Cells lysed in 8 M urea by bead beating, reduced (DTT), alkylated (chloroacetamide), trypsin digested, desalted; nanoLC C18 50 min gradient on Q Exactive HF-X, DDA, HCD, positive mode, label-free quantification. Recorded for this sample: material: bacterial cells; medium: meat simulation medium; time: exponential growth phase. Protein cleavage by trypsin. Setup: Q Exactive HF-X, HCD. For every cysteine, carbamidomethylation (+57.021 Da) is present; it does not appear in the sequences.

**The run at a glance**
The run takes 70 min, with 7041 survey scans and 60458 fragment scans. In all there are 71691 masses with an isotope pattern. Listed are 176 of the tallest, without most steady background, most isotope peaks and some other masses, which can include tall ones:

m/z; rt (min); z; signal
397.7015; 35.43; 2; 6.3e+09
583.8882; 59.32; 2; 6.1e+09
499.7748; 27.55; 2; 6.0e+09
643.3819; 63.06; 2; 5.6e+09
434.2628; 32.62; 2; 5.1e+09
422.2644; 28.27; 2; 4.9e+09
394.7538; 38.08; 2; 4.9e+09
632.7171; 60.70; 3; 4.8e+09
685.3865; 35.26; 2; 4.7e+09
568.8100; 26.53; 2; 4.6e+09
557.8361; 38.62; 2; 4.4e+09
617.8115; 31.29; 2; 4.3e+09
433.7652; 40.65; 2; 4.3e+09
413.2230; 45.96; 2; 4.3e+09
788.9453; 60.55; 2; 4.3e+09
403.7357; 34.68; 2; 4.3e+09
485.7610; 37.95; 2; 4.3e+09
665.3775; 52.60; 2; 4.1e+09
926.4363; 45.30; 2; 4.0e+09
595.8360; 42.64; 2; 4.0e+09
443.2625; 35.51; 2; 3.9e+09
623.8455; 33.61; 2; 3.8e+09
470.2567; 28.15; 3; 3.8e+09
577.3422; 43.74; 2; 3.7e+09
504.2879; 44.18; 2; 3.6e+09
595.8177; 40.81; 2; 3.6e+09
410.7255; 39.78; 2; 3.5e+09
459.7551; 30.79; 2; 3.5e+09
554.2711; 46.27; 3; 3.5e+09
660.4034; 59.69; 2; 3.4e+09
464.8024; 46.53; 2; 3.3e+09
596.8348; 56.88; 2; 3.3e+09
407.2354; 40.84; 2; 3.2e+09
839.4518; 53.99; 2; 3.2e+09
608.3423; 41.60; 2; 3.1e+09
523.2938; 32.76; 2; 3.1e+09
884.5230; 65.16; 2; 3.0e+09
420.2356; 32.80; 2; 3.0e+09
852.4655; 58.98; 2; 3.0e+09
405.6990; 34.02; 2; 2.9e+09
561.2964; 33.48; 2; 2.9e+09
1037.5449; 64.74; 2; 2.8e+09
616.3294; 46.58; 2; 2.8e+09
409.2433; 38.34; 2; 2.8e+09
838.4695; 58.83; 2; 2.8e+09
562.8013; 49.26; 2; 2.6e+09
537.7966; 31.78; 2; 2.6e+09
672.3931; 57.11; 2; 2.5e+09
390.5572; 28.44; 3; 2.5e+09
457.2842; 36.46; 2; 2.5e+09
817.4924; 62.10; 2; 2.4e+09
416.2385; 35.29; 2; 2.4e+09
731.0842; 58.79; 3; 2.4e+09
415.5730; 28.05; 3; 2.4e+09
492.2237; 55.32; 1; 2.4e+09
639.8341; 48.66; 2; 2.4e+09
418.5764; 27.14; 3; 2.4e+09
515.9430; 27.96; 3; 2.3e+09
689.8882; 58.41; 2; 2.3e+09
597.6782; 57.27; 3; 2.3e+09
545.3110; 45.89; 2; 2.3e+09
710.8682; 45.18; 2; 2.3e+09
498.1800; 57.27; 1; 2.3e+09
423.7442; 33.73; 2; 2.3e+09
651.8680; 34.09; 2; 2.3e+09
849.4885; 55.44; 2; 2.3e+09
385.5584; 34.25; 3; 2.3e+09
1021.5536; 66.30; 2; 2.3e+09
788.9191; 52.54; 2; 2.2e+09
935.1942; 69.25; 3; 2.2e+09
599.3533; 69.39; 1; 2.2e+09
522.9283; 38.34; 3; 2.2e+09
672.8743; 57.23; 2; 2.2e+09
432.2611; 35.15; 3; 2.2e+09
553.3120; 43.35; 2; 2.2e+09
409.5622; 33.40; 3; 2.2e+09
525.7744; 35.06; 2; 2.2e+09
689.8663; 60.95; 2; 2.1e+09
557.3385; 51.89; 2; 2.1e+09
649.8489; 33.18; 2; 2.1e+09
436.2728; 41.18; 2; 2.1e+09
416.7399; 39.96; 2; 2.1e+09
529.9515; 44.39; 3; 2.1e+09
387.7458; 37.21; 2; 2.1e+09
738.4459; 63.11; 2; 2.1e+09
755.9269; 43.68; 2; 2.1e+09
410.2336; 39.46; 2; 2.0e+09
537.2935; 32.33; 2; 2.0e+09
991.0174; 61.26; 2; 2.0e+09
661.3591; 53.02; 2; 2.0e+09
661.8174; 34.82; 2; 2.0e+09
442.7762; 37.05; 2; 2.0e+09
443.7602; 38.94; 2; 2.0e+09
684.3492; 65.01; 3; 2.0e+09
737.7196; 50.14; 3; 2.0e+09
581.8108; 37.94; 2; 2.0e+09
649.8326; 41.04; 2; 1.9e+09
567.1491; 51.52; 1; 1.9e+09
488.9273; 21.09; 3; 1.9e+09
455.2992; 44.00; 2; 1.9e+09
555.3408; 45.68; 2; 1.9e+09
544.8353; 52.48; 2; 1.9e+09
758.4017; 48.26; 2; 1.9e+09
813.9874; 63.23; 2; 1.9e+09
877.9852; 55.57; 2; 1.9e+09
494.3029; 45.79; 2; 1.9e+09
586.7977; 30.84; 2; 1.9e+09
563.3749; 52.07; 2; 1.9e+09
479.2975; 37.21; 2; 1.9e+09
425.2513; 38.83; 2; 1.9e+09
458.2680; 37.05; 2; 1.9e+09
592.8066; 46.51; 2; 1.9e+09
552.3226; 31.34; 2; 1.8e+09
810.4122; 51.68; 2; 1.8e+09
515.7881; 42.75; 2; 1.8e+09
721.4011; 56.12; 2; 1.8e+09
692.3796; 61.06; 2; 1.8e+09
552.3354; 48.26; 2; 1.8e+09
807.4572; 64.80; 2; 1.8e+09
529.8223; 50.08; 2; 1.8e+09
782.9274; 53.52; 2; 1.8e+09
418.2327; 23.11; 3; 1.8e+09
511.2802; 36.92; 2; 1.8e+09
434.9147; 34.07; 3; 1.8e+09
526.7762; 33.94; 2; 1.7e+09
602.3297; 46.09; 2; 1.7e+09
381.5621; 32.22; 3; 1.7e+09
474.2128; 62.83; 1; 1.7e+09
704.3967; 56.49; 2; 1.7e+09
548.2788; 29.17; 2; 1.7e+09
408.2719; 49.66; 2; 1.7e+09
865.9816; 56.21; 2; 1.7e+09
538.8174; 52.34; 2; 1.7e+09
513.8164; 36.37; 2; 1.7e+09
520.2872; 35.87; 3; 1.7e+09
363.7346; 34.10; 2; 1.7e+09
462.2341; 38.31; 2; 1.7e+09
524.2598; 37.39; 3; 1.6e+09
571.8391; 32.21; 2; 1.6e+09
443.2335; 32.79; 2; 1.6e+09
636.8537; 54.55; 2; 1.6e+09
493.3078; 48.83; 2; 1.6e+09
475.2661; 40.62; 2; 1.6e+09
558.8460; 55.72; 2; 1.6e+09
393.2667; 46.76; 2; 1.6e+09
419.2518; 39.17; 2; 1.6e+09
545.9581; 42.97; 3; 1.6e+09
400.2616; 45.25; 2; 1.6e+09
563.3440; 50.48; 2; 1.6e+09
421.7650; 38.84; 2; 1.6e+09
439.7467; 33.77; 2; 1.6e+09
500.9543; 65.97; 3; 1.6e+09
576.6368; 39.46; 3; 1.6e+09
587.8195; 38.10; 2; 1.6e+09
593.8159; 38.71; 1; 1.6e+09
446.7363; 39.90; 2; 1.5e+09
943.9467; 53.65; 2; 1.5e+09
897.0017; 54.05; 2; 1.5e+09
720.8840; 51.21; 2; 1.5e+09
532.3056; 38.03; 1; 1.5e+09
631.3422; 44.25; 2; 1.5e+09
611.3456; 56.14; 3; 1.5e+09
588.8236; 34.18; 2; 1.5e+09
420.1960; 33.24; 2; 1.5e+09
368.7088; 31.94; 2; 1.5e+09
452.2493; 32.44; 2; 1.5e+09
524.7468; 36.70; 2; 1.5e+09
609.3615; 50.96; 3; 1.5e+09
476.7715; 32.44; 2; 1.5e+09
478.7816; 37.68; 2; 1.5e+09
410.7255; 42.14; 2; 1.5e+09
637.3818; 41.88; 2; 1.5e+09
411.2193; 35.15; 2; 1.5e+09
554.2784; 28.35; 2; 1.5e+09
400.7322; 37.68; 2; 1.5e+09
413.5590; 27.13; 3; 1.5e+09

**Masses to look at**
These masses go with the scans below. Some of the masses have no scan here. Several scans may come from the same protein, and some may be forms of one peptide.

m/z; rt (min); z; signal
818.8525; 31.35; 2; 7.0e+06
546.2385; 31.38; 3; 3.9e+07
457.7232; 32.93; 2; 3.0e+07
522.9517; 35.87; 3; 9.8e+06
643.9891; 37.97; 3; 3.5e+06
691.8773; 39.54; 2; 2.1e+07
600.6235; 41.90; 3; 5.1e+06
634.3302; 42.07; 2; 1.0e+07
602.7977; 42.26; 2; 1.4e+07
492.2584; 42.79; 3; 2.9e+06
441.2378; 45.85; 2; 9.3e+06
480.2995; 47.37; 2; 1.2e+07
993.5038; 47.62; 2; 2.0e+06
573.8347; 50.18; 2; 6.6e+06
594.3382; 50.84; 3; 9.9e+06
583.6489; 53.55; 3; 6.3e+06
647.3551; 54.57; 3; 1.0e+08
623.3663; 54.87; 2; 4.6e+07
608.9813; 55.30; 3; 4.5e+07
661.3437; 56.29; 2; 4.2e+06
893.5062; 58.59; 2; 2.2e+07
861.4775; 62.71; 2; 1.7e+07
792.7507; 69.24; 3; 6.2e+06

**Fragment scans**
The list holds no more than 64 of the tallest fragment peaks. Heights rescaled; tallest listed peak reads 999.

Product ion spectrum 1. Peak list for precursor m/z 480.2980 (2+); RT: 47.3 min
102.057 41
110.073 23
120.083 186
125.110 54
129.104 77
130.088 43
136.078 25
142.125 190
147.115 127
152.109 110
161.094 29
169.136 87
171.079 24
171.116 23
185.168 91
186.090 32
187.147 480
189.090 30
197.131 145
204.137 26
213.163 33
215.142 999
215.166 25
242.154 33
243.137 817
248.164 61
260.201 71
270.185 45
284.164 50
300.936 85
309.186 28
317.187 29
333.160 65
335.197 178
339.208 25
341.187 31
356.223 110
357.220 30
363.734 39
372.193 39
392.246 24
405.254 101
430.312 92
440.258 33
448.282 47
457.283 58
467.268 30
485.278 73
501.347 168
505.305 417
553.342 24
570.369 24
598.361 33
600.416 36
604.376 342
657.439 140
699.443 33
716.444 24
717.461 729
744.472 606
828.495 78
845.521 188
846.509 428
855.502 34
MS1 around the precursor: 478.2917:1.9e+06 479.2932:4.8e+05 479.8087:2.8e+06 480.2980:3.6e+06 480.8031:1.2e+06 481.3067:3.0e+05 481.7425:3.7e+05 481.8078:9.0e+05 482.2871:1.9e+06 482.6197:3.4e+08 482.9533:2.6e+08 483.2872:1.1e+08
Peak annotations: 102.057 = E immonium, 129.104 = y1-H2O, 130.088 = y1-NH3, 147.115 = y1, 161.094 = internal ST-CO, 171.079 = internal ST-H2O, 171.116 = internal GL, 185.168 = internal LV-CO, 189.090 = internal ST, 213.163 = internal LV, 215.142 = a2, 243.137 = b2, 248.164 = y2, 270.185 = internal LVG, 317.187 = y3-H2O, 335.197 = y3, 356.223 = b3, 357.220 = internal VGLS, 448.282 = y4, 505.305 = y5, 604.376 = y6, 699.443 = y7-H2O, 717.461 = y7, 828.495 = y8-H2O, 846.509 = y8
Rank 1: IELVGLSTK (confidence 99%)
Protein: ATP-dependent DNA helicase (pcrA, A0A2X0S2N2)

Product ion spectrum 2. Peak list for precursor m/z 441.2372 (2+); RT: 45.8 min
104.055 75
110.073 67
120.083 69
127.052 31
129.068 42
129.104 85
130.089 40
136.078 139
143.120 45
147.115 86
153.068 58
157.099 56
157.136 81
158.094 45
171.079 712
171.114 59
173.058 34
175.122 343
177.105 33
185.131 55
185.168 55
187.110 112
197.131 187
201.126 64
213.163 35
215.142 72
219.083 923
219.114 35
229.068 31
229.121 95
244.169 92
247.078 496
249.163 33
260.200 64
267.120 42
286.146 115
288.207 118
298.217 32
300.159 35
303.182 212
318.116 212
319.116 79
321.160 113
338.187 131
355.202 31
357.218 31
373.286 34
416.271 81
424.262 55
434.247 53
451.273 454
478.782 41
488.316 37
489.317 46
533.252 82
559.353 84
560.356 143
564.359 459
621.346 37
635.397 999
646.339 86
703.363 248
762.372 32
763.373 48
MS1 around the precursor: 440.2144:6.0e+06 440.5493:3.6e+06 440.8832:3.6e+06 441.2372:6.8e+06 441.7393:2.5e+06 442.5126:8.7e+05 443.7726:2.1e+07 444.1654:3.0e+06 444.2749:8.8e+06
Peak annotations: 104.055 = M immonium, 136.078 = Y immonium, 157.136 = internal AI-CO, 158.094 = y1-NH3, 175.122 = y1, 185.131 = internal AI, 219.083 = a2, 229.068 = b2-H2O, 247.078 = b2, 298.217 = internal AIL, 318.116 = b3, 321.160 = y2-NH3, 338.187 = y2, 434.247 = y3-NH3, 451.273 = y3, 564.359 = y4, 635.397 = y5
Rank 1: DMAILYR (confidence 99%)
Protein: ATP-dependent DNA helicase (pcrA, A0A2X0S2N2)

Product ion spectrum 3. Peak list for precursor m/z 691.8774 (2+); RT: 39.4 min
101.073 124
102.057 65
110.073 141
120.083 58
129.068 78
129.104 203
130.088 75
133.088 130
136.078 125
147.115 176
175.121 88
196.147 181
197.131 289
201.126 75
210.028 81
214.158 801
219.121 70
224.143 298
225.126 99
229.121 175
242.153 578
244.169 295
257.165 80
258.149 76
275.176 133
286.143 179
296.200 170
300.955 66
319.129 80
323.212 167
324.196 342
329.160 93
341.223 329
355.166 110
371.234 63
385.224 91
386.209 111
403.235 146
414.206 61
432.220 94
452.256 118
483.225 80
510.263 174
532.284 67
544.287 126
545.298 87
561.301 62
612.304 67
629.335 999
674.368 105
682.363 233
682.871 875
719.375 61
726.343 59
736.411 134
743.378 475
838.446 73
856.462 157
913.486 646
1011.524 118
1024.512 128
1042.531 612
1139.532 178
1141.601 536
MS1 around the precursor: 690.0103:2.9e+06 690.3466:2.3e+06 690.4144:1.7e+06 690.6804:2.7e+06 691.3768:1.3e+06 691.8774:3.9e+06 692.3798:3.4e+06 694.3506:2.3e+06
Peak annotations: 101.073 = a1, 102.057 = E immonium, 129.104 = y1-H2O, 130.088 = y1-NH3, 147.115 = y1, 201.126 = internal VE-CO, 214.158 = a2, 224.143 = b2-H2O, 225.126 = b2-NH3, 229.121 = internal VE, 242.153 = b2, 257.165 = y2-H2O, 258.149 = y2-NH3, 275.176 = y2, 286.143 = internal VEG, 323.212 = b3-H2O, 324.196 = b3-NH3, 341.223 = b3, 355.166 = internal PEQ, 385.224 = y3-H2O, 386.209 = y3-NH3, 403.235 = y3, 414.206 = internal EGLN, 452.256 = b4-H2O, 483.225 = internal PEQQ, 510.263 = b5-NH3, 532.284 = y4, 612.304 = y5-NH3, 629.335 = y5, 682.871 = parent-H2O++, 736.411 = b7-H2O, 743.378 = y6, 838.446 = y7-H2O, 856.462 = y7, 913.486 = y8, 1024.512 = y9-H2O, 1042.531 = y9, 1141.601 = y10
Rank 1: QLVEGLNPEQQK (confidence 99%)
Protein: ATP-dependent DNA helicase (pcrA, A0A2X0S2N2)

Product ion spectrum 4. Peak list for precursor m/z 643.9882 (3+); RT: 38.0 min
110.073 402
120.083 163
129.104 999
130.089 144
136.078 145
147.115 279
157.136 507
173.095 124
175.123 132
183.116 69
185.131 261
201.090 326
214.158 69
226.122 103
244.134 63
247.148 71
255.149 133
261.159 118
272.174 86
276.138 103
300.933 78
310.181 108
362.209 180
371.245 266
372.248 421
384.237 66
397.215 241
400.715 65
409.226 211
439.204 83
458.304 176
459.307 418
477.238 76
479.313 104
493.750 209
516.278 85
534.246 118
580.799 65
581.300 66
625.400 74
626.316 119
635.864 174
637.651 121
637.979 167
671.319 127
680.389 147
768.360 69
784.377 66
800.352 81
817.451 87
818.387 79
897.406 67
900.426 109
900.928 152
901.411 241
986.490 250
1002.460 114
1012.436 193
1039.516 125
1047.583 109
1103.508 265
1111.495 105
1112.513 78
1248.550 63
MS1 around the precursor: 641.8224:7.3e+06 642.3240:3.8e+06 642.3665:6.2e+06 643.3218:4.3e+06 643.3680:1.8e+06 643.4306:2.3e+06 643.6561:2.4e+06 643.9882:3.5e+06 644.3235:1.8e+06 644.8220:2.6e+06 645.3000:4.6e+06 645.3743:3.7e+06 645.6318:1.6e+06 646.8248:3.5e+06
Peak annotations: 110.073 = H immonium, 120.083 = F immonium, 129.104 = y1-H2O, 130.089 = y1-NH3, 136.078 = Y immonium, 147.115 = y1, 173.095 = y3-NH3++, 244.134 = y2-NH3, 261.159 = y2, 362.209 = y3, 400.715 = b6-NH3++, 409.226 = b6++, 439.204 = internal FQY, 477.238 = y4, 516.278 = b8++, 580.799 = b9++, 581.300 = b9++ M+1, 637.651 = parent-NH3+++, 680.389 = b5, 768.360 = y6, 817.451 = b6, 818.387 = y13-NH3++, 897.406 = y7, 900.426 = y14++, 900.928 = y14++ M+1, 1012.436 = y8, 1111.495 = y9, 1248.550 = y10
Rank 1: KFQYIHVDEYQDTNK via the M+2 peak (confidence 99%)
Protein: ATP-dependent DNA helicase (pcrA, A0A2X0S2N2)

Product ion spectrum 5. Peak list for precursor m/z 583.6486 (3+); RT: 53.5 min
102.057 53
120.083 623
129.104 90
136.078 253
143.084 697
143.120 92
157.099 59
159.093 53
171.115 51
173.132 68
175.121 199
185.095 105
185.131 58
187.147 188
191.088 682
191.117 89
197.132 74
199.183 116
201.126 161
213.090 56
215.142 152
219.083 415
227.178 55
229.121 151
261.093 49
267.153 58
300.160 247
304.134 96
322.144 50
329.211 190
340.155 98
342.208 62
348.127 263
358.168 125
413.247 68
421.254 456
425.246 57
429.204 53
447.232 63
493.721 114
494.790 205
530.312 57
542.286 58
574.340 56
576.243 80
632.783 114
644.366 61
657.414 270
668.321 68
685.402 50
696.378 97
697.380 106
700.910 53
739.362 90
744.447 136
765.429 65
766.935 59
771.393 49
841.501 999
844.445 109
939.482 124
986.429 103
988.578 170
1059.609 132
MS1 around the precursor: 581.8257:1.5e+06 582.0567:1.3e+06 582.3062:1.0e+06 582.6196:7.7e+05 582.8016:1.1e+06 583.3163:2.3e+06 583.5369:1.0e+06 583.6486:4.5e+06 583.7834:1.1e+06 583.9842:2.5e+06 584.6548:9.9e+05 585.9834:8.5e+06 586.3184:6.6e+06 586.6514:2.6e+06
Peak annotations: 102.057 = E immonium, 120.083 = F immonium, 129.104 = internal GV-CO, 157.099 = internal GV, 175.121 = y1, 185.095 = internal PS, 185.131 = internal IA, 191.088 = a2, 201.126 = internal LD-CO, 219.083 = b2, 229.121 = internal LD, 261.093 = internal ME, 300.160 = internal DIA, 329.211 = y6++, 340.155 = internal ELD-H2O, 342.208 = internal LDI, 348.127 = b3, 358.168 = internal ELD, 413.247 = internal LDIA, 421.254 = y8++, 447.232 = internal DIAF, 494.790 = y9++, 530.312 = y10++, 576.243 = b5, 644.366 = y12++, 657.414 = y6, 700.910 = y13++, 744.447 = y7, 765.429 = y14++, 841.501 = y8, 988.578 = y9, 1059.609 = y10
Rank 1: SMELDIAFPSPTGVKR via the M+1 peak (confidence 99%)
Protein: ATP-dependent DNA helicase (pcrA, A0A2X0S2N2)

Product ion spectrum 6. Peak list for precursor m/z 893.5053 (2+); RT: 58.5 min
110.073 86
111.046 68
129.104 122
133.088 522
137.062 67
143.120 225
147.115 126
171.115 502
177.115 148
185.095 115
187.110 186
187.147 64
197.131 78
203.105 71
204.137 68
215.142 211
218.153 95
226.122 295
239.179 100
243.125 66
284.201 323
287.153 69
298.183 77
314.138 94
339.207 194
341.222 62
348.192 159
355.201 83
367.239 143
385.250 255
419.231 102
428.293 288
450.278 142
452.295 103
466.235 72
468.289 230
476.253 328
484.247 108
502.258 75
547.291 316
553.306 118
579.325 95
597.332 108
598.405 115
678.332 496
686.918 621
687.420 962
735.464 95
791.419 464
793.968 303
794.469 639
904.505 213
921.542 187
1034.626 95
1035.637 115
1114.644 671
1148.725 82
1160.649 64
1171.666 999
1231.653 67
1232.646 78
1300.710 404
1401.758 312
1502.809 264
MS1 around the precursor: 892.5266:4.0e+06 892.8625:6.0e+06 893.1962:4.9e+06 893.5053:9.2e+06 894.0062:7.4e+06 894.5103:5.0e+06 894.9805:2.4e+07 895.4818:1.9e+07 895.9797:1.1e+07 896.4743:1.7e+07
Peak annotations: 129.104 = y1-H2O, 143.120 = a2, 147.115 = y1, 171.115 = b2, 185.095 = internal TT-H2O, 187.110 = y2-NH3, 187.147 = internal IT-CO, 197.131 = internal IT-H2O, 203.105 = internal TT, 204.137 = y2, 215.142 = internal IT, 284.201 = b3, 348.192 = y4, 367.239 = b4-H2O, 385.250 = b4, 419.231 = y5, 468.289 = b5-H2O, 476.253 = y6, 547.291 = y7, 597.332 = b6-H2O, 678.332 = y8, 791.419 = y9, 904.505 = y10, 1114.644 = y12, 1171.666 = y13, 1300.710 = y14, 1401.758 = y15, 1502.809 = y16
Rank 1: AVITTEGPLLIMAGAGSGK (confidence 99%)
Protein: ATP-dependent DNA helicase (pcrA, A0A2X0S2N2)

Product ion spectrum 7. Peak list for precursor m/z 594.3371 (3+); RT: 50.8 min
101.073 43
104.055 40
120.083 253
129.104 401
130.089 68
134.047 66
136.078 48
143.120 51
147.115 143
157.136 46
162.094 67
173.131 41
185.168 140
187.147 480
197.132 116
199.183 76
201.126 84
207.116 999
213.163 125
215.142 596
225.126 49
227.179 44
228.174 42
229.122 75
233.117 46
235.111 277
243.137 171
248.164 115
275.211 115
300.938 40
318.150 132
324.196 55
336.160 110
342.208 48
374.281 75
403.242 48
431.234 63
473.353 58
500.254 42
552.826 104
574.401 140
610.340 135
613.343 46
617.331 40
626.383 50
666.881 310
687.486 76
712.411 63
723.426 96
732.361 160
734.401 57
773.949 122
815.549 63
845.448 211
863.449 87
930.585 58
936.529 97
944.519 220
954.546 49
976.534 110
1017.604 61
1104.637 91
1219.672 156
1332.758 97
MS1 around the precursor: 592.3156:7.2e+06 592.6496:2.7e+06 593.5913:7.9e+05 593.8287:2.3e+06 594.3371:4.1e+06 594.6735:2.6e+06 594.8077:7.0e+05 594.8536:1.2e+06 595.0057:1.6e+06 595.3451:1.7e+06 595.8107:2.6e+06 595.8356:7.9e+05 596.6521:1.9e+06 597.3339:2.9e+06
Peak annotations: 101.073 = Q immonium, 120.083 = F immonium, 129.104 = y1-H2O, 130.089 = y1-NH3, 147.115 = y1, 173.131 = internal TV-CO, 187.147 = internal TI-CO, 197.132 = internal TI-H2O, 199.183 = internal IL-CO, 201.126 = internal TV, 207.116 = a2, 215.142 = internal TI, 227.179 = internal IL, 228.174 = internal VK, 229.122 = internal LD, 235.111 = b2, 275.211 = y2, 318.150 = b3-H2O, 336.160 = b3, 342.208 = internal ILD, 374.281 = y3, 431.234 = b4-H2O, 473.353 = y4, 552.826 = y10++, 574.401 = y5, 610.340 = y11++, 666.881 = y12++, 687.486 = y6, 723.426 = y13++, 773.949 = y14++, 815.549 = y7, 1017.604 = y9, 1104.637 = y10, 1219.672 = y11, 1332.758 = y12
Rank 1: SFTILDSSDQLTVVKK (confidence 99%)
Protein: ATP-dependent DNA helicase (pcrA, A0A2X0S2N2)

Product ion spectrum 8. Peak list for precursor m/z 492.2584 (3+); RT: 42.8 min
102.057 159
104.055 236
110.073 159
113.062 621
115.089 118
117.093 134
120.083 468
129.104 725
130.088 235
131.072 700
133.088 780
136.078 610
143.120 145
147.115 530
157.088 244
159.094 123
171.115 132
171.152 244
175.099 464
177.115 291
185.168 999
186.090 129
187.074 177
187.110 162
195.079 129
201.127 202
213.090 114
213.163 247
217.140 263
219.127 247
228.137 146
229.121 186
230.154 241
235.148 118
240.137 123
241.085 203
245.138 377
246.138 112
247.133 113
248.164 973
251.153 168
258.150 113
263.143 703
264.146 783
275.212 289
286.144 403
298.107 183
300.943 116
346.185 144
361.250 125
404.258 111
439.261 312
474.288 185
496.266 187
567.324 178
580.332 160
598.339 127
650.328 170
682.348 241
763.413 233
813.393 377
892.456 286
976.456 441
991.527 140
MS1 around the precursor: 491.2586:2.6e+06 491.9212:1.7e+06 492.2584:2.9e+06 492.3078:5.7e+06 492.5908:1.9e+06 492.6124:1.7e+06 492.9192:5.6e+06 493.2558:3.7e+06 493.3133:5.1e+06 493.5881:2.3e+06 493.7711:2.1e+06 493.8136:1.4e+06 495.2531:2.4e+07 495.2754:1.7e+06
Peak annotations: 102.057 = E immonium, 104.055 = M immonium, 129.104 = y1-H2O, 130.088 = y1-NH3, 136.078 = Y immonium, 147.115 = y1, 185.168 = a2, 213.163 = b2, 275.212 = y2, 286.144 = internal VAD, 404.258 = y3, 567.324 = y4, 682.348 = y5, 813.393 = y6, 976.456 = y7
Rank 1: LVADVYMDYEKK via the M+1 peak (confidence 99%)
Protein: ATP-dependent DNA helicase (pcrA, A0A2X0S2N2)

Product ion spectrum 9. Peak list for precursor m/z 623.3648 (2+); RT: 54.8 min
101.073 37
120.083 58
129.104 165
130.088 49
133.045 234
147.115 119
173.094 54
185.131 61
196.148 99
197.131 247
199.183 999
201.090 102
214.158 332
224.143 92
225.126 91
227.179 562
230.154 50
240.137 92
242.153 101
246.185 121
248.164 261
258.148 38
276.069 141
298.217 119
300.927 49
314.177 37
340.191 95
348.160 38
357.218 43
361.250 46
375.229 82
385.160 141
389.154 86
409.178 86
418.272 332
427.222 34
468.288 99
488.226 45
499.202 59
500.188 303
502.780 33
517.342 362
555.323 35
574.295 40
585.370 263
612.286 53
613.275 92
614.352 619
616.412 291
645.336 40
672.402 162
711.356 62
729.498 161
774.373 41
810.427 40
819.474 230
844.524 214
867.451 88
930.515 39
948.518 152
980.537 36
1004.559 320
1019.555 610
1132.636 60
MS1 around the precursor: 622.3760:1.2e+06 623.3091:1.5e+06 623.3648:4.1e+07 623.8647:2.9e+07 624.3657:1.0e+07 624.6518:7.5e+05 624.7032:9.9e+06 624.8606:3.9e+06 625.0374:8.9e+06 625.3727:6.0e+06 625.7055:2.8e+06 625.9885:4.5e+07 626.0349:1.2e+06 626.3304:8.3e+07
Peak annotations: 120.083 = F immonium, 173.094 = internal AE-CO, 185.131 = internal LA, 199.183 = a2, 201.090 = internal AE, 227.179 = b2, 230.154 = internal EK-CO, 240.137 = internal EK-H2O, 246.185 = y2, 258.148 = internal EK, 298.217 = b3, 314.177 = internal LAE, 340.191 = internal PIE, 348.160 = internal AEF, 357.218 = y3-H2O, 375.229 = y3, 427.222 = internal SPIE, 468.288 = internal PIEK, 585.370 = y5, 672.402 = y6, 819.474 = y7, 930.515 = y8-H2O, 948.518 = y8, 1019.555 = y9, 1132.636 = y10
Rank 1: LLAEFSPIEKV (confidence 99%)
Protein: ATP-dependent DNA helicase (pcrA, A0A2X0S2N2)
Likely interfering peptide: QLCDLVVGLTK [z=2] - 147.115 = y1, 242.153 = b2, 248.164 = y2, 361.250 = y3, 418.272 = y4, 517.342 = y5, 616.412 = y6, 729.498 = y7, 844.524 = y8, 1004.559 = y9

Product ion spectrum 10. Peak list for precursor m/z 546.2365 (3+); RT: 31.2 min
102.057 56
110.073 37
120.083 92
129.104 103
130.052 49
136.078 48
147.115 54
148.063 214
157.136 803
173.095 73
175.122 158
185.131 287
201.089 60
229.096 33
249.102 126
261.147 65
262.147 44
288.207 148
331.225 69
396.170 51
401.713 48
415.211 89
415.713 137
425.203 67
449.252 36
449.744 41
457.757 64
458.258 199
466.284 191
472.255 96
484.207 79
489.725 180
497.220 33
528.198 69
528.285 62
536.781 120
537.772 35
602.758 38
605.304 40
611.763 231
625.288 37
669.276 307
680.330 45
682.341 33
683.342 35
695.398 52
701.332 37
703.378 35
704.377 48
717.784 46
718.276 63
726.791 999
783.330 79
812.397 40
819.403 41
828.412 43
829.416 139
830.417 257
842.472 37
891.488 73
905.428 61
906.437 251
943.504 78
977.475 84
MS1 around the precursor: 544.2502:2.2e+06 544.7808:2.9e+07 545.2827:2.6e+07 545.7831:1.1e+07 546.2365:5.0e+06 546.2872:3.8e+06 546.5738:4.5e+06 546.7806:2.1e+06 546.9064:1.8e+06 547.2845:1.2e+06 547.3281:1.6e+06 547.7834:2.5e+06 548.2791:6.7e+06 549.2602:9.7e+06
Peak annotations: 102.057 = E immonium, 157.136 = a2, 175.122 = y1, 185.131 = b2, 331.225 = y2, 425.203 = y6++, 489.725 = y7++, 602.758 = y9-H2O++, 611.763 = y9++, 669.276 = y10++, 701.332 = y5-NH3, 717.784 = y11-H2O++, 718.276 = y11-NH3++, 726.791 = y11++, 783.330 = y12++
Rank 1: ALDDEDEMEEERR (confidence 99%)
Protein: ATP-dependent DNA helicase (pcrA, A0A2X0S2N2)

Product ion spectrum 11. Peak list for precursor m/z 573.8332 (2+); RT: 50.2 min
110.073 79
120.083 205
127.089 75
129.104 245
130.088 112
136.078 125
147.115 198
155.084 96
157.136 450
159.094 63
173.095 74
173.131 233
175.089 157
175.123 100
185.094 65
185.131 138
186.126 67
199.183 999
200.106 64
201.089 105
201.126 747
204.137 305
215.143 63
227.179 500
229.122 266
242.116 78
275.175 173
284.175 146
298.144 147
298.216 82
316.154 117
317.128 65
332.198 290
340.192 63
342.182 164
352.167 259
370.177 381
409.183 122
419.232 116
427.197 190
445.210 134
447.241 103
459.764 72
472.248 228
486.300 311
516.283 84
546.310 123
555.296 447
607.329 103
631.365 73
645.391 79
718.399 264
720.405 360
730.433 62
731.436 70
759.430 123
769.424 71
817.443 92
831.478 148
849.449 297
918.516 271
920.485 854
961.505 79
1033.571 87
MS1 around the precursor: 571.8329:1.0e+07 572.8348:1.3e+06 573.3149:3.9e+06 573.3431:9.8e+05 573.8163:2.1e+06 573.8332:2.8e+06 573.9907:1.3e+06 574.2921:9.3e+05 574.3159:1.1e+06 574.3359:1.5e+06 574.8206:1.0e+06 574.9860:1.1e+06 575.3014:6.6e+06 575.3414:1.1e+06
Relative to scan 9, the neutral mass is about 99.06 Da lighter. Recurring here: scan 9's b2 and b3. Shifted by that mass: that scan's y5 to 486.300 (y4 here), y7 to 720.405 (y6 here), y8 to 849.449 (y7 here), y9 to 920.485 (y8 here), y10 to 1033.571 (y9 here).
Peak annotations: 120.083 = F immonium, 129.104 = y1-H2O, 130.088 = y1-NH3, 147.115 = y1, 199.183 = a2, 227.179 = b2, 298.216 = b3, 340.192 = internal PIE, 486.300 = y4, 720.405 = y6, 849.449 = y7, 920.485 = y8, 1033.571 = y9
Rank 1: LLAEFSPIEK (confidence 99%)
Protein: ATP-dependent DNA helicase (pcrA, A0A2X0S2N2)

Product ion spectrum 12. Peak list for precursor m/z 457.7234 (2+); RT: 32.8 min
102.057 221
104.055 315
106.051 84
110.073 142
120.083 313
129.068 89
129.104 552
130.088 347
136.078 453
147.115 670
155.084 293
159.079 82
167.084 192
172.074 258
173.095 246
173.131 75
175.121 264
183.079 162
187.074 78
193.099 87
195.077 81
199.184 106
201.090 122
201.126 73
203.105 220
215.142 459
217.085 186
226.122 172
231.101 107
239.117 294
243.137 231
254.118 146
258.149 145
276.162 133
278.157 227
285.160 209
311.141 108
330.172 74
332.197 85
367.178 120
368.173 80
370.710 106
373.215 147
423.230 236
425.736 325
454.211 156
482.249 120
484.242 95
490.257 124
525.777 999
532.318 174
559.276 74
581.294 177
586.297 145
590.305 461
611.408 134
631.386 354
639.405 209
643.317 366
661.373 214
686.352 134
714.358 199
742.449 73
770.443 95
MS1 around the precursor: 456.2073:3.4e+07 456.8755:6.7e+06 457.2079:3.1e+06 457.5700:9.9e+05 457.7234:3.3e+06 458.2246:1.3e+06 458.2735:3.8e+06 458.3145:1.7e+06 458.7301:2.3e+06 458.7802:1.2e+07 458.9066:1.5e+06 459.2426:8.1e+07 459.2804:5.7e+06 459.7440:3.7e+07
Peak annotations: 102.057 = a1, 120.083 = F immonium, 129.104 = y1-H2O, 130.088 = y1-NH3, 136.078 = Y immonium, 147.115 = y1, 173.095 = a2, 183.079 = b2-H2O, 201.090 = b2, 254.118 = b3-H2O, 258.149 = y2-H2O, 276.162 = y2, 311.141 = b4-H2O, 423.230 = y3, 586.297 = y4, 643.317 = y5, 714.358 = y6
Rank 1: EAAGYFEK (confidence 99%)
Protein: ATP-dependent DNA helicase (pcrA, A0A2X0S2N2)
Likely interfering peptide: NGIVTVNAK [z=2] - 172.074 = b2, 285.160 = b3, 332.197 = y3, 532.318 = y5, 631.386 = y6

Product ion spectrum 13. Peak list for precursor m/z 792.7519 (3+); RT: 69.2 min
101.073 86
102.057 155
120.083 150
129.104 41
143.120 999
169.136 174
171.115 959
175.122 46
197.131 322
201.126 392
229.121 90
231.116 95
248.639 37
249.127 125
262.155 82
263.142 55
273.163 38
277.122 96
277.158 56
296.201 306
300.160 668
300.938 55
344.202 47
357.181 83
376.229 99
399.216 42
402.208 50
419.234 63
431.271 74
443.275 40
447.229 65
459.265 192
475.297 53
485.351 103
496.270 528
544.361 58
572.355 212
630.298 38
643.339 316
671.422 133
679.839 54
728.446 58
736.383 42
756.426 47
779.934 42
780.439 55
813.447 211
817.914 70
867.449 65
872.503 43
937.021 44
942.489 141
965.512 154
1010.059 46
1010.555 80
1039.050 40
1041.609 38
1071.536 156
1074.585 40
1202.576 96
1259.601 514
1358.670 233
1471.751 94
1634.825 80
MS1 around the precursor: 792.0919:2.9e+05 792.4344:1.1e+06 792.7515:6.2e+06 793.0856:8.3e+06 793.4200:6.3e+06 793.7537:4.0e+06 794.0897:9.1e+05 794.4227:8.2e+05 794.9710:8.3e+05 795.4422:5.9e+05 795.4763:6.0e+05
Peak annotations: 102.057 = E immonium, 120.083 = F immonium, 143.120 = a2, 169.136 = internal PV-CO, 171.115 = b2, 175.122 = y1, 197.131 = internal PV, 248.639 = y4++, 249.127 = internal EF-CO, 262.155 = y2, 263.142 = internal VY, 277.122 = internal EF, 277.158 = internal YL, 296.201 = internal PVV, 300.160 = b3, 344.202 = internal FPV, 376.229 = internal VYL, 399.216 = y3, 419.234 = a4, 447.229 = b4, 459.265 = internal PVVY, 475.297 = internal VVYL, 496.270 = y4, 572.355 = internal PVVYL, 643.339 = y5, 671.422 = internal PVVYLV, 679.839 = y12++, 736.383 = y13++, 756.426 = y6, 813.447 = y7, 817.914 = y14++, 867.449 = y15++, 942.489 = y8, 965.512 = y17++, 1039.050 = y18++, 1071.536 = y9, 1202.576 = y10, 1259.601 = y11, 1358.670 = y12, 1471.751 = y13, 1634.825 = y14
Rank 1: GLEFPVVYLVGMEEGIFPHSR (confidence 99%)
Protein: ATP-dependent DNA helicase (pcrA, A0A2X0S2N2)

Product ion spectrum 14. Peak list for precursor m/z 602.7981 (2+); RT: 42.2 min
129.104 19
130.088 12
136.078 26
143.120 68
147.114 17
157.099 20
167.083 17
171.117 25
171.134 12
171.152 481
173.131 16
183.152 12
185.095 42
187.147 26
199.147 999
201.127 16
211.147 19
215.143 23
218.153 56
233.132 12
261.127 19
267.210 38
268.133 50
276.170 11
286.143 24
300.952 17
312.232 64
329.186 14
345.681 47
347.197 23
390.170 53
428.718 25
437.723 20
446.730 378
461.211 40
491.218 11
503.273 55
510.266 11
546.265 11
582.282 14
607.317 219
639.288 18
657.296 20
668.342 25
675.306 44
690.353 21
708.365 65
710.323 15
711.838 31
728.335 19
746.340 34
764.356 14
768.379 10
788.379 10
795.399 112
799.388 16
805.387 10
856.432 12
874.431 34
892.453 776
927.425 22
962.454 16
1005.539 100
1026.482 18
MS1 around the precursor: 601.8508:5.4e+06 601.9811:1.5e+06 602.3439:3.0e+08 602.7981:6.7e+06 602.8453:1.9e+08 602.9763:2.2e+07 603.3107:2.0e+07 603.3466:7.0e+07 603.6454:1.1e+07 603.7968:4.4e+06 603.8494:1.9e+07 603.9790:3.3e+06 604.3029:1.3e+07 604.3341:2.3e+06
Peak annotations: 136.078 = Y immonium, 215.143 = a2, 668.342 = y6, 799.388 = y7, 962.454 = y8
Rank 1: ELYMTAAYSR (confidence 90%)
Protein: ATP-dependent DNA helicase (pcrA, A0A2X0S2N2)

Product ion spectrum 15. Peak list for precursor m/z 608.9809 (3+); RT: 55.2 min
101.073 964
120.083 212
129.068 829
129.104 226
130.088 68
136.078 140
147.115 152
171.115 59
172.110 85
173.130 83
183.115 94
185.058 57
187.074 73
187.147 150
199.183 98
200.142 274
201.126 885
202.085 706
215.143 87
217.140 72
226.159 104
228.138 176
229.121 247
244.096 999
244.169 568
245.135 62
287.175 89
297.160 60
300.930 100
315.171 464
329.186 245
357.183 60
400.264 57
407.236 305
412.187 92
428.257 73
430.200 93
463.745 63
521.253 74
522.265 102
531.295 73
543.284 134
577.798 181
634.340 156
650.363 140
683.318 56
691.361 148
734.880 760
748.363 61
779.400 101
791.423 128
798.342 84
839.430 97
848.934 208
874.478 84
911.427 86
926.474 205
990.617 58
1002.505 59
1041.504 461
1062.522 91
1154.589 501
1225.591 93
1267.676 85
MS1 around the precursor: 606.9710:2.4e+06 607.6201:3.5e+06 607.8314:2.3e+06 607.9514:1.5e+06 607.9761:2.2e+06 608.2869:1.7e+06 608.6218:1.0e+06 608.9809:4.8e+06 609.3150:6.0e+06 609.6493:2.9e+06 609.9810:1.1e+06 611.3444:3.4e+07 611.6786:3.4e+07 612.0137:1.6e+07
Peak annotations: 101.073 = a2, 120.083 = F immonium, 129.068 = b2, 129.104 = y1-H2O, 130.088 = y1-NH3, 136.078 = Y immonium, 147.115 = y1, 173.130 = internal IS-CO, 183.115 = internal IS-H2O, 187.074 = internal AD, 200.142 = internal NI-CO, 201.126 = internal IS, 202.085 = internal SN, 226.159 = y2-H2O, 228.138 = internal NI, 229.121 = internal DI, 244.096 = b3, 244.169 = y2, 297.160 = internal ISN-H2O, 315.171 = internal ISN, 329.186 = a4, 357.183 = b4, 407.236 = y3, 428.257 = internal ISNI, 430.200 = internal DISN, 463.745 = y7++, 521.253 = y8++, 522.265 = y4, 577.798 = y9++, 634.340 = y10++, 650.363 = y5, 691.361 = y11++, 734.880 = y12++, 779.400 = y6, 791.423 = y13++, 848.934 = y14++, 926.474 = y7, 1041.504 = y8, 1154.589 = y9, 1267.676 = y10
Rank 1: GADISNILDFEKDYPK (confidence 99%)
Protein: ATP-dependent DNA helicase (pcrA, A0A2X0S2N2)

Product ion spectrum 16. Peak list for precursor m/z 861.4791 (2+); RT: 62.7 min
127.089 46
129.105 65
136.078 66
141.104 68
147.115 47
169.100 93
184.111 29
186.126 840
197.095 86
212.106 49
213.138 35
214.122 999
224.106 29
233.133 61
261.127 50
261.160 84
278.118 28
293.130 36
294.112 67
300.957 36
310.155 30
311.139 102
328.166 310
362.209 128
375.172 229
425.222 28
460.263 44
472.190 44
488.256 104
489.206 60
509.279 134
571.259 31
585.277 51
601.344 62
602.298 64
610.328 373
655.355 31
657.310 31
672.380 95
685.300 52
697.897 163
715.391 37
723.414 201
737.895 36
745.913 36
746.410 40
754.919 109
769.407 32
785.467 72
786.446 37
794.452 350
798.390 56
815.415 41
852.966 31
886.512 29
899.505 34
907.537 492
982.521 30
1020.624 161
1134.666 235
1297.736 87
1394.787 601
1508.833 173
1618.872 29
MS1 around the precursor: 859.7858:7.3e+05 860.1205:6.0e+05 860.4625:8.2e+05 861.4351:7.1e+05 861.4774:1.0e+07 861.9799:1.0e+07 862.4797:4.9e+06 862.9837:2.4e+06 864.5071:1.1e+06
Peak annotations: 129.105 = y1-H2O, 136.078 = Y immonium, 147.115 = y1, 184.111 = internal NP-CO, 186.126 = a2, 197.095 = b2-NH3, 212.106 = internal NP, 214.122 = b2, 233.133 = internal PY-CO, 261.127 = internal PY, 261.160 = y2, 278.118 = internal YN, 310.155 = b3-H2O, 311.139 = b3-NH3, 328.166 = b3, 362.209 = y3, 375.172 = internal NPY, 425.222 = b4, 488.256 = internal PYNI, 509.279 = y4, 571.259 = b5-NH3, 601.344 = internal PYNIL, 610.328 = y5, 672.380 = internal PYNILA, 685.300 = b6-NH3, 697.897 = y12++, 723.414 = y6, 745.913 = y13-H2O++, 746.410 = y13-NH3++, 754.919 = y13++, 794.452 = y7, 798.390 = b7-NH3, 815.415 = b7, 852.966 = parent-NH3++, 907.537 = y8, 982.521 = b9-NH3, 1020.624 = y9, 1134.666 = y10, 1297.736 = y11, 1394.787 = y12, 1508.833 = y13
Rank 1: NVNPYNILAITFTNK (confidence 99%)
Protein: ATP-dependent DNA helicase (pcrA, A0A2X0S2N2)

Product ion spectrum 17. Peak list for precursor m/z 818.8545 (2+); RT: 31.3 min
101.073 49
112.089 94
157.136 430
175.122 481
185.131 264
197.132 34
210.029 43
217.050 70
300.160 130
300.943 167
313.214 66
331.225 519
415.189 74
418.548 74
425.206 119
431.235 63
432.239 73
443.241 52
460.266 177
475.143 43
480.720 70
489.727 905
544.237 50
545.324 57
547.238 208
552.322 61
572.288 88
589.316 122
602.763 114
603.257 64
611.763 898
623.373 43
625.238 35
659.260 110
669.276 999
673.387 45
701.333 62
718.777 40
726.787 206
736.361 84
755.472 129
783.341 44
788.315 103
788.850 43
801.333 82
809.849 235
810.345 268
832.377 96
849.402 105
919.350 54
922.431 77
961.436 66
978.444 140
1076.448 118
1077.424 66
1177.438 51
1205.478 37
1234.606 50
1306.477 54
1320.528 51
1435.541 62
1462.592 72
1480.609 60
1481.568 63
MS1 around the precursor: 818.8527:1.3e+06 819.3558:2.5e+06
Same neutral mass as scan 10, in a different charge state and at about the same time. The peaks in common include that scan's y1, y2, y6++, y7++, y9++, y10++, y11++ and y12++.
Peak annotations: 112.089 = R-NH3 immonium, 157.136 = a2, 175.122 = y1, 185.131 = b2, 300.160 = b3, 313.214 = y2-H2O, 331.225 = y2, 415.189 = b4, 425.206 = y6++, 443.241 = y3-NH3, 460.266 = y3, 480.720 = y7-H2O++, 489.727 = y7++, 544.237 = b5, 547.238 = y8++, 572.288 = y4-NH3, 589.316 = y4, 602.763 = y9-H2O++, 611.763 = y9++, 659.260 = b6, 669.276 = y10++, 701.333 = y5-NH3, 726.787 = y11++, 783.341 = y12++, 788.315 = b7, 809.849 = parent-H2O++, 810.345 = parent-NH3++, 832.377 = y6-NH3, 849.402 = y6, 919.350 = b8, 978.444 = y7, 1076.448 = y8-NH3, 1177.438 = b10, 1306.477 = b11, 1320.528 = y10-NH3, 1435.541 = y11-NH3, 1462.592 = b12
Rank 1: ALDDEDEMEEERR (confidence 99%)
Protein: ATP-dependent DNA helicase (pcrA, A0A2X0S2N2)

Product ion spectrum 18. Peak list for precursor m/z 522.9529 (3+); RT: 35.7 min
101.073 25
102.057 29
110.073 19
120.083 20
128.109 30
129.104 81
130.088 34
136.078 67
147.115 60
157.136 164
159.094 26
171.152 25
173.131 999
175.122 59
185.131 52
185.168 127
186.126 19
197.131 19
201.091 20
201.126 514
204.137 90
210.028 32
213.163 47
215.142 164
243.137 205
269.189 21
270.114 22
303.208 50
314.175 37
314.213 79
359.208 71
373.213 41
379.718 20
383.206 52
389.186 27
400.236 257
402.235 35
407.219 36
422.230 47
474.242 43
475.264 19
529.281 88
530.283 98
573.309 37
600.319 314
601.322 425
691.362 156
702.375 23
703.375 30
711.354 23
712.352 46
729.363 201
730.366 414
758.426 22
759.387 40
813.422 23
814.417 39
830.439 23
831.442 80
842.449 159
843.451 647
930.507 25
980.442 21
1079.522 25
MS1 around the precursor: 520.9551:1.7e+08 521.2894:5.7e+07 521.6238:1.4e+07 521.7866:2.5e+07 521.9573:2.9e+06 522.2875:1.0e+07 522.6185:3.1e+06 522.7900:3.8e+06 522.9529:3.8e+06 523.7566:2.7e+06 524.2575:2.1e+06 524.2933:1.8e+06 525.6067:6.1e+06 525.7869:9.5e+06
Peak annotations: 102.057 = E immonium, 129.104 = y1-H2O, 130.088 = y1-NH3, 136.078 = Y immonium, 147.115 = y1, 157.136 = a2, 185.131 = b2, 186.126 = y2-H2O, 204.137 = y2, 303.208 = y3, 691.362 = y12++
Rank 1: ALTEREEATYVVGK via the M+1 peak (confidence 70%); else something unlisted (confidence 30%)
Protein: ATP-dependent DNA helicase (pcrA, A0A2X0S2N2), if the peptide is right

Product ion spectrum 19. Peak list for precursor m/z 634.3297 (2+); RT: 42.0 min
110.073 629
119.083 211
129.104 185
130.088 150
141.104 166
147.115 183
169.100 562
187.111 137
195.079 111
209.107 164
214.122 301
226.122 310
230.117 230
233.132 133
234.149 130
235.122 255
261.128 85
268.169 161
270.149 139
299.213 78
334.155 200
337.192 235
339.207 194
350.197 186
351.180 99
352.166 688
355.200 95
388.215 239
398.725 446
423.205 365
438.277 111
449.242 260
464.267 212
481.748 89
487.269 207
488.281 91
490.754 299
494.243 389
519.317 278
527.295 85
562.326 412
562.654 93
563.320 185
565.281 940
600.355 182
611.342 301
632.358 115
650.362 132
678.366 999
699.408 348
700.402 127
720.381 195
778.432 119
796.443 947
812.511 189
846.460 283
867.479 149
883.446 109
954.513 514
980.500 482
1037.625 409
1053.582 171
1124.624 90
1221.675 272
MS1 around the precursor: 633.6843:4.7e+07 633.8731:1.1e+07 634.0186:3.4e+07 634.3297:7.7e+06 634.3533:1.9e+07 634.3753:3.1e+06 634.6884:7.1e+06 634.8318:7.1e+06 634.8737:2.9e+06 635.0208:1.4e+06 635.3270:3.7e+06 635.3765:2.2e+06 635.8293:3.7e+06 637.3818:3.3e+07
Peak annotations: 129.104 = y1-H2O, 130.088 = y1-NH3, 147.115 = y1, 270.149 = b3-H2O, 481.748 = y9-H2O++, 490.754 = y9++, 720.381 = y7, 883.446 = y8, 980.500 = y9
Rank 1: SSIPYTMVGGQK (confidence 90%)
Protein: ATP-dependent DNA helicase (pcrA, A0A2X0S2N2)
Likely interfering peptide: DVHAAAIPAVSAPHLGSASK [z=3] - 234.149 = y2, 352.166 = b3, 423.205 = b4, 449.242 = y5, 494.243 = b5, 562.326 = y6, 565.281 = b6, 678.366 = b7, 796.443 = y8, 846.460 = b9, 867.479 = y9, 954.513 = y10, 1053.582 = y11, 1124.624 = y12, 1221.675 = y13

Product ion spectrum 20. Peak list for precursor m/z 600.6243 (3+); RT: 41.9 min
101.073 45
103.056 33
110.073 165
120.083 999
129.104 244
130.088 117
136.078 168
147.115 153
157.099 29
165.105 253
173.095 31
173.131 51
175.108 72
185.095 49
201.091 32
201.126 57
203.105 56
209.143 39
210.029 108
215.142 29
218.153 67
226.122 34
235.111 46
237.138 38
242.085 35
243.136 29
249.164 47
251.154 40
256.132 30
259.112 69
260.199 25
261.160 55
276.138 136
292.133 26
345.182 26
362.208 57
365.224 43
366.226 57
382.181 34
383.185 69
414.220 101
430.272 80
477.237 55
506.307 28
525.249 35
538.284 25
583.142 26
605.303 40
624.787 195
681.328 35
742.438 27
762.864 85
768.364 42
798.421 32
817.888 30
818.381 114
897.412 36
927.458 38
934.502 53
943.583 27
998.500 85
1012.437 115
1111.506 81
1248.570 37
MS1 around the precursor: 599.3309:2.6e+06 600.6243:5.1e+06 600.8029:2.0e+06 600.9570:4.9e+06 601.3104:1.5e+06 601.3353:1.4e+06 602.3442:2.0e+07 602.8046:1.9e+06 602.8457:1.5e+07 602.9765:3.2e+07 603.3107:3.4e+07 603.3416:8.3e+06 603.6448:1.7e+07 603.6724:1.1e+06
Peak annotations: 101.073 = Q immonium, 110.073 = H immonium, 120.083 = F immonium, 129.104 = y1-H2O, 130.088 = y1-NH3, 136.078 = Y immonium, 147.115 = y1, 173.095 = y3-NH3++, 209.143 = internal HV-CO, 237.138 = internal HV, 251.154 = internal IH, 259.112 = b2-NH3, 261.160 = y2, 276.138 = b2, 292.133 = internal QY, 345.182 = y3-NH3, 362.208 = y3, 414.220 = internal YIH, 477.237 = y4, 605.303 = y5, 624.787 = y10++, 681.328 = y11++, 762.864 = y12++, 768.364 = y6, 817.888 = y13-H2O++, 818.381 = y13-NH3++, 897.412 = y7, 1012.437 = y8, 1111.506 = y9, 1248.570 = y10
Rank 1: FQYIHVDEYQDTNK (confidence 99%)
Protein: ATP-dependent DNA helicase (pcrA, A0A2X0S2N2)

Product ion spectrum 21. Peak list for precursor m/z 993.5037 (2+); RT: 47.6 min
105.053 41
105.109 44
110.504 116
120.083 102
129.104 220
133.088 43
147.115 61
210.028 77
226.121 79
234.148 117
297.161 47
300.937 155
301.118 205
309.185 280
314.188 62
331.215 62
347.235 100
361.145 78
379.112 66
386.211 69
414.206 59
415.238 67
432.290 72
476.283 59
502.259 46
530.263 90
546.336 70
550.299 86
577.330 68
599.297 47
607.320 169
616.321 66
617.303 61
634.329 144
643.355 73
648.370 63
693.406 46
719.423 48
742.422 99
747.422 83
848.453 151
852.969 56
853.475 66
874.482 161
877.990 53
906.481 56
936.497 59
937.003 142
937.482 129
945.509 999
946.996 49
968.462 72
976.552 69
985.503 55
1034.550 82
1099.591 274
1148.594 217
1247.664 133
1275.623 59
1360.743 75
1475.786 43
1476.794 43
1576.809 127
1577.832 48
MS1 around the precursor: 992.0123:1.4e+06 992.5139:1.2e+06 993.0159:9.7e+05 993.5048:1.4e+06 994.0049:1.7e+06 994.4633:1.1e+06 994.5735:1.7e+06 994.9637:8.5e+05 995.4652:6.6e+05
Peak annotations: none made
Rank 1: unidentified

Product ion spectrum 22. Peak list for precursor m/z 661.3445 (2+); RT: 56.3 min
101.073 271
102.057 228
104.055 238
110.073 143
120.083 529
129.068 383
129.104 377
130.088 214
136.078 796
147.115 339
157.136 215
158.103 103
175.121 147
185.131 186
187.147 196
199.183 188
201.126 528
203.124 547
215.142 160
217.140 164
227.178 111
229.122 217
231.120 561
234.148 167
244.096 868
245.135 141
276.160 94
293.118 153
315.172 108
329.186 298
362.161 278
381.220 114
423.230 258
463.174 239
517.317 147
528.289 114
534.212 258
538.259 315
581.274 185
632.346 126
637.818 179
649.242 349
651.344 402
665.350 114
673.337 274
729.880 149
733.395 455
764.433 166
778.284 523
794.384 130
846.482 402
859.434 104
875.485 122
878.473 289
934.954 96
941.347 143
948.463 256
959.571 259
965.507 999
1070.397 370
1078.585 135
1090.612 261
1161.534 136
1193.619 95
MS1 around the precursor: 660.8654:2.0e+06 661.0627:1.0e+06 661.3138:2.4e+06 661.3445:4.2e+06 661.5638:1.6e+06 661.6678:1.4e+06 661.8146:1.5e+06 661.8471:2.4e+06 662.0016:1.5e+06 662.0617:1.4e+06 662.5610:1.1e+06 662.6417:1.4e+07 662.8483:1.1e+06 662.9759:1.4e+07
Relative to scan 15, the neutral mass is about 503.25 Da lighter. The peaks in common include scan 15's b2, b3 and y1. Shifted by that mass: scan 15's y6 to 276.160 (y2 here), y7 to 423.230 (y3 here), y8 to 538.259 (y4 here), y9 to 651.344 (y5 here), y10 to 764.433 (y6 here).
Peak annotations: 101.073 = a2, 102.057 = E immonium, 120.083 = F immonium, 129.068 = b2, 129.104 = y1-H2O, 130.088 = y1-NH3, 147.115 = y1, 244.096 = b3, 276.160 = y2, 315.172 = internal ISN, 423.230 = y3, 538.259 = y4, 651.344 = y5, 764.433 = y6, 878.473 = y7, 965.507 = y8, 1078.585 = y9, 1193.619 = y10
Rank 1: GADISNILDFEK (confidence 99%)
Protein: ATP-dependent DNA helicase (pcrA, A0A2X0S2N2)

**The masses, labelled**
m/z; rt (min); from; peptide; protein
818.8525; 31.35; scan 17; ALDDEDEMEEERR; pcrA
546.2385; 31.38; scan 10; ALDDEDEMEEERR; pcrA
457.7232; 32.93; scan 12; EAAGYFEK; pcrA
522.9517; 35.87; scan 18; ALTEREEATYVVGK via the M+1 peak (uncertain); pcrA, if the peptide is right
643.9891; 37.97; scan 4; KFQYIHVDEYQDTNK via the M+2 peak; pcrA
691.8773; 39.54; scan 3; QLVEGLNPEQQK; pcrA
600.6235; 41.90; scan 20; FQYIHVDEYQDTNK; pcrA
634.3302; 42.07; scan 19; SSIPYTMVGGQK; pcrA
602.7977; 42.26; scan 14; ELYMTAAYSR; pcrA
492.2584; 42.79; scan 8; LVADVYMDYEKK via the M+1 peak; pcrA
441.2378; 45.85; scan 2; DMAILYR; pcrA
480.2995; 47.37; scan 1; IELVGLSTK; pcrA
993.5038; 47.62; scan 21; no label; -
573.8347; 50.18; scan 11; LLAEFSPIEK; pcrA
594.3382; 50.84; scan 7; SFTILDSSDQLTVVKK; pcrA
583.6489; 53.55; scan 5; SMELDIAFPSPTGVKR via the M+1 peak; pcrA
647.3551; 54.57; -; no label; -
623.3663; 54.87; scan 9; LLAEFSPIEKV; pcrA
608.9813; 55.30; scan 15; GADISNILDFEKDYPK; pcrA
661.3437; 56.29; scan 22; GADISNILDFEK; pcrA
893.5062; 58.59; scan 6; AVITTEGPLLIMAGAGSGK; pcrA
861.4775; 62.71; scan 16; NVNPYNILAITFTNK; pcrA
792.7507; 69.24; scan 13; GLEFPVVYLVGMEEGIFPHSR; pcrA

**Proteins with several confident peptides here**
- Scans 1, 2, 3, 4, 5, 6, 7, 8, 9, 10, 11, 12, 13, 14, 15, 16, 17, 19, 20 and 22: 19 peptides of ATP-dependent DNA helicase (pcrA, A0A2X0S2N2). These scans cover residues 7-37, 53-67, 112-127, 164-183, 216-230, 261-276, 351-357, 372-383, 446-454, 567-600, 612-621 and 710-736 of its 736 residues. Scan 18 may belong here too.